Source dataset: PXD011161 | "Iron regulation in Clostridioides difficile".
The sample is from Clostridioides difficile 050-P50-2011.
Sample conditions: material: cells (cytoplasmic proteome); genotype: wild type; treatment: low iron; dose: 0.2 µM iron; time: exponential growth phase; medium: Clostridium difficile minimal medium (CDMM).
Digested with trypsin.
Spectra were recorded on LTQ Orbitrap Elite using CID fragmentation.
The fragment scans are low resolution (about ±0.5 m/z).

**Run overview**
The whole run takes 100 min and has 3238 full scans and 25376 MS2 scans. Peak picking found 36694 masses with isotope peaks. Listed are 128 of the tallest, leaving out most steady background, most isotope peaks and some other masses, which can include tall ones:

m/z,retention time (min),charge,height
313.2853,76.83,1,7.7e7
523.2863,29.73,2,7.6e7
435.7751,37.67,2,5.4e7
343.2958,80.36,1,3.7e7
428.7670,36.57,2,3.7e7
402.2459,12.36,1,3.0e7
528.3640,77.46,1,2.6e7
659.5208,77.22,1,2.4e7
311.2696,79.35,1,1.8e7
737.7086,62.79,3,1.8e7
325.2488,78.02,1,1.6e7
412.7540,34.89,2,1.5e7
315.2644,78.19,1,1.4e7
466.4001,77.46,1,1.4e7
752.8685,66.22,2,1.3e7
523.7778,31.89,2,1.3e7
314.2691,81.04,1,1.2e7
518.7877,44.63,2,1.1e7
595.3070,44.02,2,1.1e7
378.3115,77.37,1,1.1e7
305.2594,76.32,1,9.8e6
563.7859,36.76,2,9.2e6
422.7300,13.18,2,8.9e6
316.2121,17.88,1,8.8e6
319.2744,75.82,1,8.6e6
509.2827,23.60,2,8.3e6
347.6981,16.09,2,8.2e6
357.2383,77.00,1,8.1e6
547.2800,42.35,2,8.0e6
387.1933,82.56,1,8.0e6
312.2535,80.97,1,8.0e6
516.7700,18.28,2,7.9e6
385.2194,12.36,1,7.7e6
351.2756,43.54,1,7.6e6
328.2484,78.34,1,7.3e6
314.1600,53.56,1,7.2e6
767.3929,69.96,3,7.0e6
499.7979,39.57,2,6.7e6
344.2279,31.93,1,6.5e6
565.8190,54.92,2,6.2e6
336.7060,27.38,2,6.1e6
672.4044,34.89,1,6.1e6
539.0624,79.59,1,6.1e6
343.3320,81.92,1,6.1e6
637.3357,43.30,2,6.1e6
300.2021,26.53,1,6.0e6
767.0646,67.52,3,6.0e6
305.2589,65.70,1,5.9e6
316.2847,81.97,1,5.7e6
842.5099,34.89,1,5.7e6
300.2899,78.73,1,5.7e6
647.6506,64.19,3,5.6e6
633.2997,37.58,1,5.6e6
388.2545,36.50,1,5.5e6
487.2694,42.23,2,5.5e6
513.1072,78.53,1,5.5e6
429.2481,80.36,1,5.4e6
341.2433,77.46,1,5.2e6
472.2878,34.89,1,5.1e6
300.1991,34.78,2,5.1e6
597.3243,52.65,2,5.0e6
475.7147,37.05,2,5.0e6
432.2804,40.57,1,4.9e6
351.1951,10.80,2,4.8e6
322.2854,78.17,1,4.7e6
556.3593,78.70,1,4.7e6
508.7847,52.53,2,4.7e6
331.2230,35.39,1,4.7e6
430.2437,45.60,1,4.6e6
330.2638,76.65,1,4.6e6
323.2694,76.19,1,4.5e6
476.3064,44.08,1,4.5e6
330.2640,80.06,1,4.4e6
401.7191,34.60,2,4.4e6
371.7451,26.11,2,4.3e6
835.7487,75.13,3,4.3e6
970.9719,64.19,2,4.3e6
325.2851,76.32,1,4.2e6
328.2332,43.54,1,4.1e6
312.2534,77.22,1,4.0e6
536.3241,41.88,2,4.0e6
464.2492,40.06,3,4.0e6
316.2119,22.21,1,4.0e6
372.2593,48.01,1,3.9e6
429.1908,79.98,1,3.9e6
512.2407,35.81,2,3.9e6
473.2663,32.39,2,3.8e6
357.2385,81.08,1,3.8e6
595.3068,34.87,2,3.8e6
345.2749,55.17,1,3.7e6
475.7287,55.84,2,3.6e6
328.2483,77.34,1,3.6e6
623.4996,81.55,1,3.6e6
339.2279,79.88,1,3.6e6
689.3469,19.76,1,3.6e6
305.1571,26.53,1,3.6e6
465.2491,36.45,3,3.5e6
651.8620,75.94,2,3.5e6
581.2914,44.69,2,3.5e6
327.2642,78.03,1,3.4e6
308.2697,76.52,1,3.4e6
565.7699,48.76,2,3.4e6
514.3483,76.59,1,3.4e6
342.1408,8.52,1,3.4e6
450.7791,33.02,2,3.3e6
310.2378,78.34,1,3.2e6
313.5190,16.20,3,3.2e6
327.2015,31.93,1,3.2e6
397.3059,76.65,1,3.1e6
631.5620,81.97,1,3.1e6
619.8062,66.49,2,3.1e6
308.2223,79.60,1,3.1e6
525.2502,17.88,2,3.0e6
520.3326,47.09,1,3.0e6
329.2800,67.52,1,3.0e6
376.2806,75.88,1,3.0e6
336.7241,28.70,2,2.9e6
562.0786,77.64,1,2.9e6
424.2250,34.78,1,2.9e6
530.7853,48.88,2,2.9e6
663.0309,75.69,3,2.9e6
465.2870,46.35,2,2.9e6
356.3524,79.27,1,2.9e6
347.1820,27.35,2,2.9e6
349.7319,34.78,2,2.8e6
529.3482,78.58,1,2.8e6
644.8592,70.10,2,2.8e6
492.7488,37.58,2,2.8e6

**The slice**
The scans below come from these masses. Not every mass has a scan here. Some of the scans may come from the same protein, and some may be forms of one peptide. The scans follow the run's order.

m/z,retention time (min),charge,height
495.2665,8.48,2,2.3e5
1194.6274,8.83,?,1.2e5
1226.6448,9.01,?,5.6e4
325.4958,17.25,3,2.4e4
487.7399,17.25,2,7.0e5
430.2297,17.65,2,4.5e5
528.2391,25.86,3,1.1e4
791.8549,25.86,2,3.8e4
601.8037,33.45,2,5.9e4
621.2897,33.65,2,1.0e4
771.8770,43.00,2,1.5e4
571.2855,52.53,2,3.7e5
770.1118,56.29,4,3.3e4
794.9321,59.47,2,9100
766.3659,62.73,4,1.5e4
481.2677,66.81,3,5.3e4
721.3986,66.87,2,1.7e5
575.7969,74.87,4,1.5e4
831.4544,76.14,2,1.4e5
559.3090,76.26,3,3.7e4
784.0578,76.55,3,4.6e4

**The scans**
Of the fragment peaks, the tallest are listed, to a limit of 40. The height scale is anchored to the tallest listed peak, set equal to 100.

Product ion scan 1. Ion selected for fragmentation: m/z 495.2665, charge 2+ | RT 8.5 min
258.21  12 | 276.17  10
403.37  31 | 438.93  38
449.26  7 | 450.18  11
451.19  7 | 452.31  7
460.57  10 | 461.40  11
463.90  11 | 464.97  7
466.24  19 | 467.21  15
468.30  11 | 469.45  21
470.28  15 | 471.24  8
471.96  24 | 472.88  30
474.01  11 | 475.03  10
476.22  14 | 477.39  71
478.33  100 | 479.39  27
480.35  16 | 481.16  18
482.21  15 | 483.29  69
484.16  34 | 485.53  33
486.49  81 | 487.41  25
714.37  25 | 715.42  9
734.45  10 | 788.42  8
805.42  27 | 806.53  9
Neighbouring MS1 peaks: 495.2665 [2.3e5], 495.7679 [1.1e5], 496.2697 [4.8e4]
Interpretation: LAANSKEEK
Confidence: almost certain
Also possible: none found
Annotation:
| m/z | ion |
|---|---|
| 486.49 | p-H2O^2+ |
| 438.93 | y8^2+ |
| 403.37 | y7^2+ |
| 805.42 | y7 |
| 714.37 | b7 |
| 258.21 | y2-H2O or y4-H2O^2+ |
| 276.17 | y2 |
| 734.45 | y6 |
| 806.53 | y7 isotope |
| 715.42 | b7 isotope |
| 788.42 | y7-NH3 |

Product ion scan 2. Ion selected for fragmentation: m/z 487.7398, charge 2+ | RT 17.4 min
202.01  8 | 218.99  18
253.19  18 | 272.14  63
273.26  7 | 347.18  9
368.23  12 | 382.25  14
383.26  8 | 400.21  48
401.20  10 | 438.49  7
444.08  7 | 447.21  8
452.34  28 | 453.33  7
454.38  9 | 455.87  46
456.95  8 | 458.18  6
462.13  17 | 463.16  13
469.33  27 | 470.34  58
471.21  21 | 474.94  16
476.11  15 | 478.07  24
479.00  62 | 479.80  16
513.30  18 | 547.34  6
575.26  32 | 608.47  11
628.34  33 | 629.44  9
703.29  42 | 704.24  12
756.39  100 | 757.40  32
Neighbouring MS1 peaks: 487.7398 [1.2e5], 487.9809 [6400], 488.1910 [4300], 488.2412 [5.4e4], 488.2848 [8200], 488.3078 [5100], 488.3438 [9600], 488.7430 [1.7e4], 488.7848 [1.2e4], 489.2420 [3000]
Interpretation: AM[Oxidation]QDIQPR
Confidence: almost certain
Also possible: none found
Annotation:
| m/z | ion |
|---|---|
| 756.39 | y6 |
| 272.14 | y2 |
| 479.00 | p-H2O^2+ |
| 400.21 | y3 |
| 703.29 | b6 |
| 628.34 | y5 |
| 757.40 | y6 isotope |
| 575.26 | b5 |
| 452.34 | y7^2+ |
| 513.30 | y4 |
| 218.99 | b2 |
| 462.13 | b4 |
| 382.25 | y3-H2O |
| 704.24 | b6 isotope |
| 401.20 | y3 isotope |
| 629.44 | y5 isotope |
| 347.18 | b3 |
| 202.01 | b2-NH3 |
| 444.08 | b4-H2O |
| 547.34 | a5 |

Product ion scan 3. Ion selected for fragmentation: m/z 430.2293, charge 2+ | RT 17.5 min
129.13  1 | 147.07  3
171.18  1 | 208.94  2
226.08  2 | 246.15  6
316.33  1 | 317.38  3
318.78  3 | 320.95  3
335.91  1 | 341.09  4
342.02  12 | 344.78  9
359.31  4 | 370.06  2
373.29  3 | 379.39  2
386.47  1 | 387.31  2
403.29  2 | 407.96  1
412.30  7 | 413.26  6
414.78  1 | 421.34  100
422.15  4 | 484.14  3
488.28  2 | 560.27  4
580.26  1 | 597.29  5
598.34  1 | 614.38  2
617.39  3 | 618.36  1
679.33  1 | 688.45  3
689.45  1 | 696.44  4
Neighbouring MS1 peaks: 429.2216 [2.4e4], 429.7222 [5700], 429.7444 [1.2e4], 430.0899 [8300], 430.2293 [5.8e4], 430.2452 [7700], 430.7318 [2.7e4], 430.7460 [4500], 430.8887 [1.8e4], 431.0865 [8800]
Interpretation: QNEEIVK
Confidence: highly likely
Also possible: none found
Annotation:
| m/z | ion |
|---|---|
| 421.34 | p-H2O^2+ |
| 246.15 | y2 |
| 597.29 | b5-NH3 |
| 359.31 | y3 |
| 696.44 | b6-NH3 |
| 147.07 | y1 |
| 617.39 | y5 |
| 484.14 | b4-NH3 |
| 614.38 | b5 |
| 488.28 | y4 |
| 598.34 | b5-NH3 isotope |
| 618.36 | y5 isotope |

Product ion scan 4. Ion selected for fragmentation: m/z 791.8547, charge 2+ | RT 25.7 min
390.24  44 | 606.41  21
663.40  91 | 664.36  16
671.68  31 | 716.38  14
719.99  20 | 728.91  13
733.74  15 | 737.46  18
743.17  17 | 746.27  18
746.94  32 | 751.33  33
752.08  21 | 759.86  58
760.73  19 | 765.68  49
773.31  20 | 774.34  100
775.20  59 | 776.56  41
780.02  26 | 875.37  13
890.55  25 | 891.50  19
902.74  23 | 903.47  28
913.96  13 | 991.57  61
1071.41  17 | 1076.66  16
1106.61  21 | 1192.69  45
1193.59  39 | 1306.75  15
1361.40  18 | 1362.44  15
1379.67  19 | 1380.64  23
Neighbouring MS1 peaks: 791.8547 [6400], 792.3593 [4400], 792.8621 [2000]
Interpretation: M[Oxidation]ENSNTNLGSESVGK
Confidence: almost certain
Also possible: none found
Annotation:
| m/z | ion |
|---|---|
| 663.40 | y7 |
| 991.57 | y10 |
| 1192.69 | y12 |
| 390.24 | y4 |
| 776.56 | y8 |
| 903.47 | b8-NH3 |
| 890.55 | y9 |
| 606.41 | y6 |
| 1379.67 | b13 |
| 664.36 | y7 isotope |
| 1306.75 | y13 |

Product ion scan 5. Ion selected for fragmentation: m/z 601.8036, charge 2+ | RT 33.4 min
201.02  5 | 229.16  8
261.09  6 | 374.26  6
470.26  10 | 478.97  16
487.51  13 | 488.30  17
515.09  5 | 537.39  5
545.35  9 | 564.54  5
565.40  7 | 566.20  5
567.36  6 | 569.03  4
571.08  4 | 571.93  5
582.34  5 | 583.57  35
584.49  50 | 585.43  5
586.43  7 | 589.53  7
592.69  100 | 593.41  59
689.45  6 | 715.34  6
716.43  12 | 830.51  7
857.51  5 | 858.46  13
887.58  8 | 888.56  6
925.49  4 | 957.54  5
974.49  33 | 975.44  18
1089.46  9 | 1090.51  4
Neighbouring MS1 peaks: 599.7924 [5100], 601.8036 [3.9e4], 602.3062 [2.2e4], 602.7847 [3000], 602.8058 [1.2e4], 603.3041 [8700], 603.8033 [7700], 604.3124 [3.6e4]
Interpretation: IDSGNIDNINK
Confidence: almost certain
Also possible: none found
Annotation:
| m/z | ion |
|---|---|
| 592.69 | p-H2O^2+ |
| 974.49 | y9 |
| 975.44 | y9 isotope |
| 488.30 | y4 |
| 478.97 | y9-H2O^2+ |
| 716.43 | y6 |
| 470.26 | y4-H2O or b5-NH3 |
| 1089.46 | y10 |
| 545.35 | y10^2+ |
| 229.16 | b2 |
| 887.58 | y8 |
| 586.43 | y5-NH3 |
| 830.51 | y7 |
| 261.09 | y2 |
| 715.34 | b7 |
| 374.26 | y3 |
| 582.34 | b6-H2O |
| 957.54 | y9-NH3 |
| 201.02 | a2 |
| 1090.51 | y10 isotope |
| 925.49 | b9-NH3 |

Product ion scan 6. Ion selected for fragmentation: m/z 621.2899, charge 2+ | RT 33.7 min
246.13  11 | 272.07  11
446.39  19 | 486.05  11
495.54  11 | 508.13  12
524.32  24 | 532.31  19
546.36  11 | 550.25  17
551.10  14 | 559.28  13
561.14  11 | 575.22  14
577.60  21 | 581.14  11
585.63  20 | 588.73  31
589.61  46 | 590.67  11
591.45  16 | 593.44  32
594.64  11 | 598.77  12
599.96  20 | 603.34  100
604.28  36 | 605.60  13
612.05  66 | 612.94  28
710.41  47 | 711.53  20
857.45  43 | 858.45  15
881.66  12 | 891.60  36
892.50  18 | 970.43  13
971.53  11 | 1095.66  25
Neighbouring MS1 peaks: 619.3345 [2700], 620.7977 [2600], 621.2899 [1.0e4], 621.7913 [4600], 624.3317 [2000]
Interpretation: AAEIM[Oxidation]GEYDVK
Confidence: almost certain
Also possible: none found
Annotation:
| m/z | ion |
|---|---|
| 612.05 | p-H2O^2+ |
| 710.41 | y6 |
| 857.45 | y7 |
| 1095.66 | b10 |
| 524.32 | y4 |
| 711.53 | y6 isotope |
| 532.31 | b5 |
| 550.25 | y9^2+ |
| 858.45 | y7 isotope |
| 970.43 | y8 |
| 486.05 | y8^2+ |
| 246.13 | y2 |
| 272.07 | b3 |

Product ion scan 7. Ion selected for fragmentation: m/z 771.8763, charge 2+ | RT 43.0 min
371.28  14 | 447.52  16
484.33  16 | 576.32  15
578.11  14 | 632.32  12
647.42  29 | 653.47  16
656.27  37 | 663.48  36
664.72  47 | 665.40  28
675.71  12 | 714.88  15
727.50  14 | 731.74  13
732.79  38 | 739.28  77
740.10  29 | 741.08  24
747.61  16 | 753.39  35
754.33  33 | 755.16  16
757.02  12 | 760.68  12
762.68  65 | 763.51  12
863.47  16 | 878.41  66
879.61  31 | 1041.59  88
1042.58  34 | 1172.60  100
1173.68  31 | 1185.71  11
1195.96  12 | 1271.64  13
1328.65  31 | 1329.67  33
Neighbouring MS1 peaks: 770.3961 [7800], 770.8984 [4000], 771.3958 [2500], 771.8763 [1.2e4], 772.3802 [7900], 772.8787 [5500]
Interpretation: TIGVMYNTSEVNSK
Confidence: almost certain
Also possible: none found
Annotation:
| m/z | ion |
|---|---|
| 1172.60 | y10 |
| 1041.59 | y9 |
| 878.41 | y8 |
| 762.68 | p-H2O^2+ |
| 663.48 | y6 |
| 1042.58 | y9 isotope |
| 1328.65 | y12 |
| 879.61 | y8 isotope |
| 1173.68 | y10 isotope |
| 647.42 | b6-H2O |
| 665.40 | b6 |
| 484.33 | b5-H2O |
| 447.52 | y4 |
| 863.47 | b8-NH3 |
| 576.32 | y5 |
| 371.28 | b4 |
| 1271.64 | y11 |

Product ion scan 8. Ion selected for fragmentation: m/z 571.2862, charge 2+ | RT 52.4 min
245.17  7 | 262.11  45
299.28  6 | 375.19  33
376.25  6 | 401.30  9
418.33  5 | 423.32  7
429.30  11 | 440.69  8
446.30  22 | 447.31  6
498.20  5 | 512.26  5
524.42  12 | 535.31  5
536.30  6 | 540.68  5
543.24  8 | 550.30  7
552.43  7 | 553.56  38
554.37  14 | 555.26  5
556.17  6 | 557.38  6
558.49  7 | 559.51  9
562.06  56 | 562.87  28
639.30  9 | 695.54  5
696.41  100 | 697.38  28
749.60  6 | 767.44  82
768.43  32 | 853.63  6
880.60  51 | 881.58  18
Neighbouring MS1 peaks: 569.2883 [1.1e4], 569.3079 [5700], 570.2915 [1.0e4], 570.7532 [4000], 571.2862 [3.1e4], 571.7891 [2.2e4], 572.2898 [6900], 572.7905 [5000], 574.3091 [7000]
Interpretation: FNLAGDTTFR
Confidence: almost certain
Also possible: none found
Annotation:
| m/z | ion |
|---|---|
| 696.41 | y6 |
| 767.44 | y7 |
| 562.06 | p-H2O^2+ |
| 880.60 | y8 |
| 262.11 | b2 |
| 375.19 | b3 |
| 768.43 | y7 isotope |
| 697.38 | y6 isotope |
| 446.30 | b4 |
| 881.58 | y8 isotope |
| 524.42 | y4 |
| 429.30 | b4-NH3 |
| 639.30 | y5 |
| 440.69 | y8^2+ |
| 423.32 | y3 |
| 245.17 | b2-NH3 |
| 447.31 | b4 isotope |
| 376.25 | b3 isotope |
| 418.33 | a4 |

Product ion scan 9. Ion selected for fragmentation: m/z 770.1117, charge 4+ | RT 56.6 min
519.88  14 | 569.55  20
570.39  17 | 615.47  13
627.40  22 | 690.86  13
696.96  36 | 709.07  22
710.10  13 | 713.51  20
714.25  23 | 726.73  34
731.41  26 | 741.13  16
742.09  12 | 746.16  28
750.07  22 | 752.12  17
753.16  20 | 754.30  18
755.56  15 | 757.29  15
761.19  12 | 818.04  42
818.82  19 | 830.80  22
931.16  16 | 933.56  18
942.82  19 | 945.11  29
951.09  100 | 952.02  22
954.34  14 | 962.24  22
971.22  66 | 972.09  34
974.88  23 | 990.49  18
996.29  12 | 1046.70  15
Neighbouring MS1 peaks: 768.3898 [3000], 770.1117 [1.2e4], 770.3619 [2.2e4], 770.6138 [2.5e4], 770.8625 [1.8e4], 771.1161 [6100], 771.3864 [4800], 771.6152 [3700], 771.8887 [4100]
Interpretation: GVAPM[Oxidation]HYAFM[Oxidation]GGGGNQHVFTEETGPAIAAK
Confidence: highly likely
Also possible: none found
Annotation:
| m/z | ion |
|---|---|
| 951.09 | y27^3+ |
| 971.22 | y20^2+ |
| 818.04 | b23^3+ or y24-H2O^3+ |
| 696.96 | y21^3+ |
| 627.40 | y7 |
| 942.82 | y19^2+ |
| 990.49 | b9 |
| 1046.70 | b20^2+ |
| 996.29 | b19^2+ |

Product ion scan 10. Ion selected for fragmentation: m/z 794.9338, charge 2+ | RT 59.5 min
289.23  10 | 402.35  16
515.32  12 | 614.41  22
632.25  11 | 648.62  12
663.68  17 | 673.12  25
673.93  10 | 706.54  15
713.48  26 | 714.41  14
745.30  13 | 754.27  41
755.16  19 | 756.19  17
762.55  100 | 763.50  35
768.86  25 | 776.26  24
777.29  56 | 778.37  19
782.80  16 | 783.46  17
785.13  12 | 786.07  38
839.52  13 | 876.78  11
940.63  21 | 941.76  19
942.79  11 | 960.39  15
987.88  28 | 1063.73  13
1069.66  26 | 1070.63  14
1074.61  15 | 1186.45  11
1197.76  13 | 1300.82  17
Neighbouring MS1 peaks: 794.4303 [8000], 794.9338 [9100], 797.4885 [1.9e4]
Interpretation: no reliable match

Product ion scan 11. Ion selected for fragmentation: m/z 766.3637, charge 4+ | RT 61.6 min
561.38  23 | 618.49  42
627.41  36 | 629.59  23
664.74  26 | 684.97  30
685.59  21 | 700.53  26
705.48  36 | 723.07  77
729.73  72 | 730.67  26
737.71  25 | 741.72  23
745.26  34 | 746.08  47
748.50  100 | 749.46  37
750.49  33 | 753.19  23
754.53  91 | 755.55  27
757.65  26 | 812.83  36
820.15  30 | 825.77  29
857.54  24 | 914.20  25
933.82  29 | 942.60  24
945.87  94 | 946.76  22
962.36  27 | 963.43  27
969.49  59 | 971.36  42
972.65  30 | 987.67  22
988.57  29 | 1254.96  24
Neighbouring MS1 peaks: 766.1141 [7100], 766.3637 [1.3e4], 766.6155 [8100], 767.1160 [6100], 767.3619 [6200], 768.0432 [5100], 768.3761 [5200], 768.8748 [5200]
Interpretation: GVAPMHYAFM[Oxidation]GGGGNQHVFTEETGPAIAAK picked at isotope +1
Confidence: about even
Also possible: GVAPM[Oxidation]HYAFMGGGGNQHVFTEETGPAIAAK picked at isotope +1, about even
The doubt is over which residue is modified.
Annotation under the best match:
| m/z | ion |
|---|---|
| 945.87 | y27^3+ |
| 969.49 | y28^3+ or y10-NH3 |
| 746.08 | y22^3+ |
| 618.49 | b12^2+ |
| 971.36 | y20^2+ |
| 627.41 | y7 |
| 972.65 | b29^3+ |
| 914.20 | y18^2+ |
| 942.60 | y19^2+ |
| 857.54 | y9 |
| 561.38 | b10^2+ |

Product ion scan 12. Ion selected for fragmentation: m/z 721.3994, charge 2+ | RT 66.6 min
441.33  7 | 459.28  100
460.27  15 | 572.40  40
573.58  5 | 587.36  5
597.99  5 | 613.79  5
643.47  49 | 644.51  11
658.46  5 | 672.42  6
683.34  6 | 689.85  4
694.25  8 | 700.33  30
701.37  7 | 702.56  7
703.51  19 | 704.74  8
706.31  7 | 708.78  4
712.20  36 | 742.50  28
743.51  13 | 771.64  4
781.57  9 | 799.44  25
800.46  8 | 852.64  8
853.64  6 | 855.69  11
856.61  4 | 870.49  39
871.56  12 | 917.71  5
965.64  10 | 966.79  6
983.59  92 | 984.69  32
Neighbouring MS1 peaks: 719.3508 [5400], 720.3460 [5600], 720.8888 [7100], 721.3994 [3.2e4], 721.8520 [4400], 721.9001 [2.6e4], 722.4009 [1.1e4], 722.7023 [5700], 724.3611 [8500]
Interpretation: DTLEQLVAIPSAGK
Confidence: almost certain
Also possible: none found
Annotation:
| m/z | ion |
|---|---|
| 459.28 | y5 or b4 |
| 983.59 | y10 |
| 643.47 | y7 |
| 572.40 | y6 |
| 870.49 | b8 |
| 712.20 | p-H2O^2+ |
| 984.69 | y10 isotope |
| 700.33 | b6 |
| 742.50 | y8 |
| 799.44 | b7 |
| 743.51 | y8 isotope |
| 871.56 | b8 isotope |
| 855.69 | y9 |
| 644.51 | y7 isotope |
| 965.64 | y10-H2O or b9-H2O |
| 781.57 | b7-H2O |
| 852.64 | b8-H2O |
| 800.46 | b7 isotope |
| 701.37 | b6 isotope |
| 683.34 | b6-NH3 |
| 672.42 | a6 |
| 573.58 | y6 isotope |
| 587.36 | b5 |
| 856.61 | y9 isotope |

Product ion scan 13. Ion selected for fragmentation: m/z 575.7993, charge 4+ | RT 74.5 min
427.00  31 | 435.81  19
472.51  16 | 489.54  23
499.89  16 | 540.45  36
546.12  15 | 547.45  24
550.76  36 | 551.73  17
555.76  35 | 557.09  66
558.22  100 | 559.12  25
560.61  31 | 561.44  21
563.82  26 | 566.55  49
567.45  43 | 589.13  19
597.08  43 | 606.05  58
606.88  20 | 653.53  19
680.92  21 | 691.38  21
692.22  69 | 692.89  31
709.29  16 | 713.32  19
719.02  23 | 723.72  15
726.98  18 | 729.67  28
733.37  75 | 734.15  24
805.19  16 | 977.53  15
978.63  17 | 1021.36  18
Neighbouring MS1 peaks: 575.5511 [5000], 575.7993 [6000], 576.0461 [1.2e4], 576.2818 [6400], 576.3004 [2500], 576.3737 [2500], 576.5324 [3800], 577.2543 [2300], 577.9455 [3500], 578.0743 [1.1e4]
Interpretation: no confident match

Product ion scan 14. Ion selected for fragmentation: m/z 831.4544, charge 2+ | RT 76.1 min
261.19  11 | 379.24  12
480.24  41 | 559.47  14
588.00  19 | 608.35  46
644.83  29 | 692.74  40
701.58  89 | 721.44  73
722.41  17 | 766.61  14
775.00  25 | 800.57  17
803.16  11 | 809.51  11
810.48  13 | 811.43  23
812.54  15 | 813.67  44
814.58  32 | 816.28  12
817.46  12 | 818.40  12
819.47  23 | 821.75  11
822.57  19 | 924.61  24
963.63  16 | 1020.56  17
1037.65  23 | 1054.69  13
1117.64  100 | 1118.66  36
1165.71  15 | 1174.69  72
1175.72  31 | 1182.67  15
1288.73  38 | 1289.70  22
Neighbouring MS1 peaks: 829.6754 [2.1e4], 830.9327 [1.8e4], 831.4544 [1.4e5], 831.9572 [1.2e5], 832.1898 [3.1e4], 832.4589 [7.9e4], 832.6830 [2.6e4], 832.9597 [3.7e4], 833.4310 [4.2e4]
Interpretation: IFLNGPGEILQTFGR
Confidence: almost certain
Also possible: none found
Annotation:
| m/z | ion |
|---|---|
| 1117.64 | y10 |
| 701.58 | y13^2+ |
| 721.44 | y6 |
| 1174.69 | y11 |
| 608.35 | y5 |
| 480.24 | y4 |
| 1288.73 | y12 |
| 1118.66 | y10 isotope |
| 1175.72 | y11 isotope |
| 644.83 | y12^2+ |
| 775.00 | y14^2+ |
| 924.61 | b9-NH3 |
| 1037.65 | b10-NH3 |
| 811.43 | b8-NH3 |
| 1289.70 | y12 isotope |
| 588.00 | y11^2+ |
| 822.57 | p-H2O^2+ |
| 1020.56 | y9 |
| 722.41 | y6 isotope |
| 963.63 | y8 |
| 1182.67 | b11 |
| 812.54 | b8-NH3 isotope |
| 1165.71 | b11-NH3 |
| 559.47 | y10^2+ |
| 1054.69 | b10 |
| 810.48 | b8-H2O |
| 817.46 | y7-NH3 |
| 379.24 | y3 |
| 261.19 | b2 |

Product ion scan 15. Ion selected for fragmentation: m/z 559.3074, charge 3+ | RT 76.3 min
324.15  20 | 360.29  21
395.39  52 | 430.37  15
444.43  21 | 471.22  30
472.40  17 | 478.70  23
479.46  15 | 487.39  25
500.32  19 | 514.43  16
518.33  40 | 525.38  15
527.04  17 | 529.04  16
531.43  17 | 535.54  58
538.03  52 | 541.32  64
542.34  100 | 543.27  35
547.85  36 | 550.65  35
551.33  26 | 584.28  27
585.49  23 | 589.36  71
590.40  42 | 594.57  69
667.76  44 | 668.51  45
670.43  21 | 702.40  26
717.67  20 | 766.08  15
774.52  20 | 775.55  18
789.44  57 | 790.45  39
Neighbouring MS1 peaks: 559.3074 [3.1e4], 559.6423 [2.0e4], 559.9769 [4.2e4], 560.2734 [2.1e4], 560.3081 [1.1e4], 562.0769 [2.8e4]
Interpretation: ELVFIDGISLAEEIK
Confidence: almost certain
Also possible: none found
Annotation:
| m/z | ion |
|---|---|
| 589.36 | y5 |
| 594.57 | y11^2+ |
| 535.54 | b10-H2O^2+ |
| 789.44 | y7 |
| 538.03 | y10^2+ |
| 395.39 | y7^2+ |
| 667.76 | y12^2+ |
| 518.33 | y4 |
| 584.28 | b5-H2O |
| 702.40 | y6 |
| 444.43 | b8^2+ |
| 324.15 | b3-H2O |
| 717.67 | y13^2+ |
| 500.32 | y4-H2O |

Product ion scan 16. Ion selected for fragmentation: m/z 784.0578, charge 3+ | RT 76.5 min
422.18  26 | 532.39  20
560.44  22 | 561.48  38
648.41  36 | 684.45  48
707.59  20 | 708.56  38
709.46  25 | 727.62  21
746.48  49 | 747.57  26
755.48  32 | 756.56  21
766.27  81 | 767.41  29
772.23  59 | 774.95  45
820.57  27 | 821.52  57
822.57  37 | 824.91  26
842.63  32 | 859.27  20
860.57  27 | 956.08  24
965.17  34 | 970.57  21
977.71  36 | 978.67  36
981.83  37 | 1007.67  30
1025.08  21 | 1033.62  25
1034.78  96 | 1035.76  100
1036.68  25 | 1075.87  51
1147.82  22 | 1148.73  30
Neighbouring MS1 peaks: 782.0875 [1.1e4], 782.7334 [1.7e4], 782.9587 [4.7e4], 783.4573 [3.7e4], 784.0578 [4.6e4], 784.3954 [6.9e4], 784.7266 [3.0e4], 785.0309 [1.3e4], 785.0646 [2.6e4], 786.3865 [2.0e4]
Interpretation: SLTSPDYVLAVFSGASAYVM[Oxidation]QK
Confidence: highly likely
Also possible: none found
Annotation:
| m/z | ion |
|---|---|
| 1075.87 | y20^2+ |
| 684.45 | y5 |
| 981.83 | y18^2+ |
| 965.17 | b19^2+ |
| 755.48 | y6 |
| 842.63 | y7 |
| 422.18 | y3 |
| 824.91 | b17-H2O^2+ |
| 956.08 | b19-H2O^2+ |
| 1025.08 | y19^2+ |
| 970.57 | y9 |

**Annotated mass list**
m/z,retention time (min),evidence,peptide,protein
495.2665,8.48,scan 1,LAANSKEEK,oxaA
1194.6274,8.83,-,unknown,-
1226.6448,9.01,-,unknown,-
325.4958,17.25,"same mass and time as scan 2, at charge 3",AM[Oxidation]QDIQPR,oxaA
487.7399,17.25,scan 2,AM[Oxidation]QDIQPR,oxaA
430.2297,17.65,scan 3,QNEEIVK,oxaA
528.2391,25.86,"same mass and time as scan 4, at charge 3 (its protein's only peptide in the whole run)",M[Oxidation]ENSNTNLGSESVGK,Multidrug export protein MepA (A0A031W9I7) (rests on one peptide)
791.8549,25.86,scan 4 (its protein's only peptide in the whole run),M[Oxidation]ENSNTNLGSESVGK,Multidrug export protein MepA (A0A031W9I7) (rests on one peptide)
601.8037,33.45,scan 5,IDSGNIDNINK,Membrane protein (Q18BE5)
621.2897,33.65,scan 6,AAEIM[Oxidation]GEYDVK,Putative universal stress protein (A0A031WFF7)
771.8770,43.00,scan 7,TIGVMYNTSEVNSK,ABC transporter sugar-family extracellular solute-binding protein (A0AB74R5S6)
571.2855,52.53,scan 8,FNLAGDTTFR,prdB
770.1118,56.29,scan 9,GVAPM[Oxidation]HYAFM[Oxidation]GGGGNQHVFTEETGPAIAAK,prdB
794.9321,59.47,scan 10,unknown,-
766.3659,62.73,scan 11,GVAPMHYAFM[Oxidation]GGGGNQHVFTEETGPAIAAK picked at isotope +1 (site uncertain),prdB
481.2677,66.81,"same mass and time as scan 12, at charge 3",DTLEQLVAIPSAGK,prdB
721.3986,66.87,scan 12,DTLEQLVAIPSAGK,prdB
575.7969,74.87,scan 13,unknown,-
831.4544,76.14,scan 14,IFLNGPGEILQTFGR,Membrane protein (Q18BE5)
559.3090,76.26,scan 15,ELVFIDGISLAEEIK,Putative universal stress protein (A0A031WFF7)
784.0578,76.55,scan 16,SLTSPDYVLAVFSGASAYVM[Oxidation]QK,oxaA

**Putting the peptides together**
- Scans 1, 2, 3 and 16: 4 peptides of Membrane protein insertase YidC (oxaA, A0A031WGA3). These scans cover residues 50-57, 72-78, 135-156 and 216-224 of its 235 residues.
- Scans 5 and 14: 2 peptides of Membrane protein (CD630_12840, Q18BE5). These scans cover residues 185-195 and 613-627 of its 723 residues.
- Scans 6 and 15: 2 peptides of Putative universal stress protein (BN1095_480044, A0A031WFF7). These scans cover residues 41-55 and 68-78 of its 136 residues.
- Scans 8, 9, 11 and 12: 3 peptides of D-proline reductase (Dithiol) protein PrdB (prdB, A0A9P4D9P8). These scans cover residues 51-60, 107-136 and 216-229 of its 241 residues.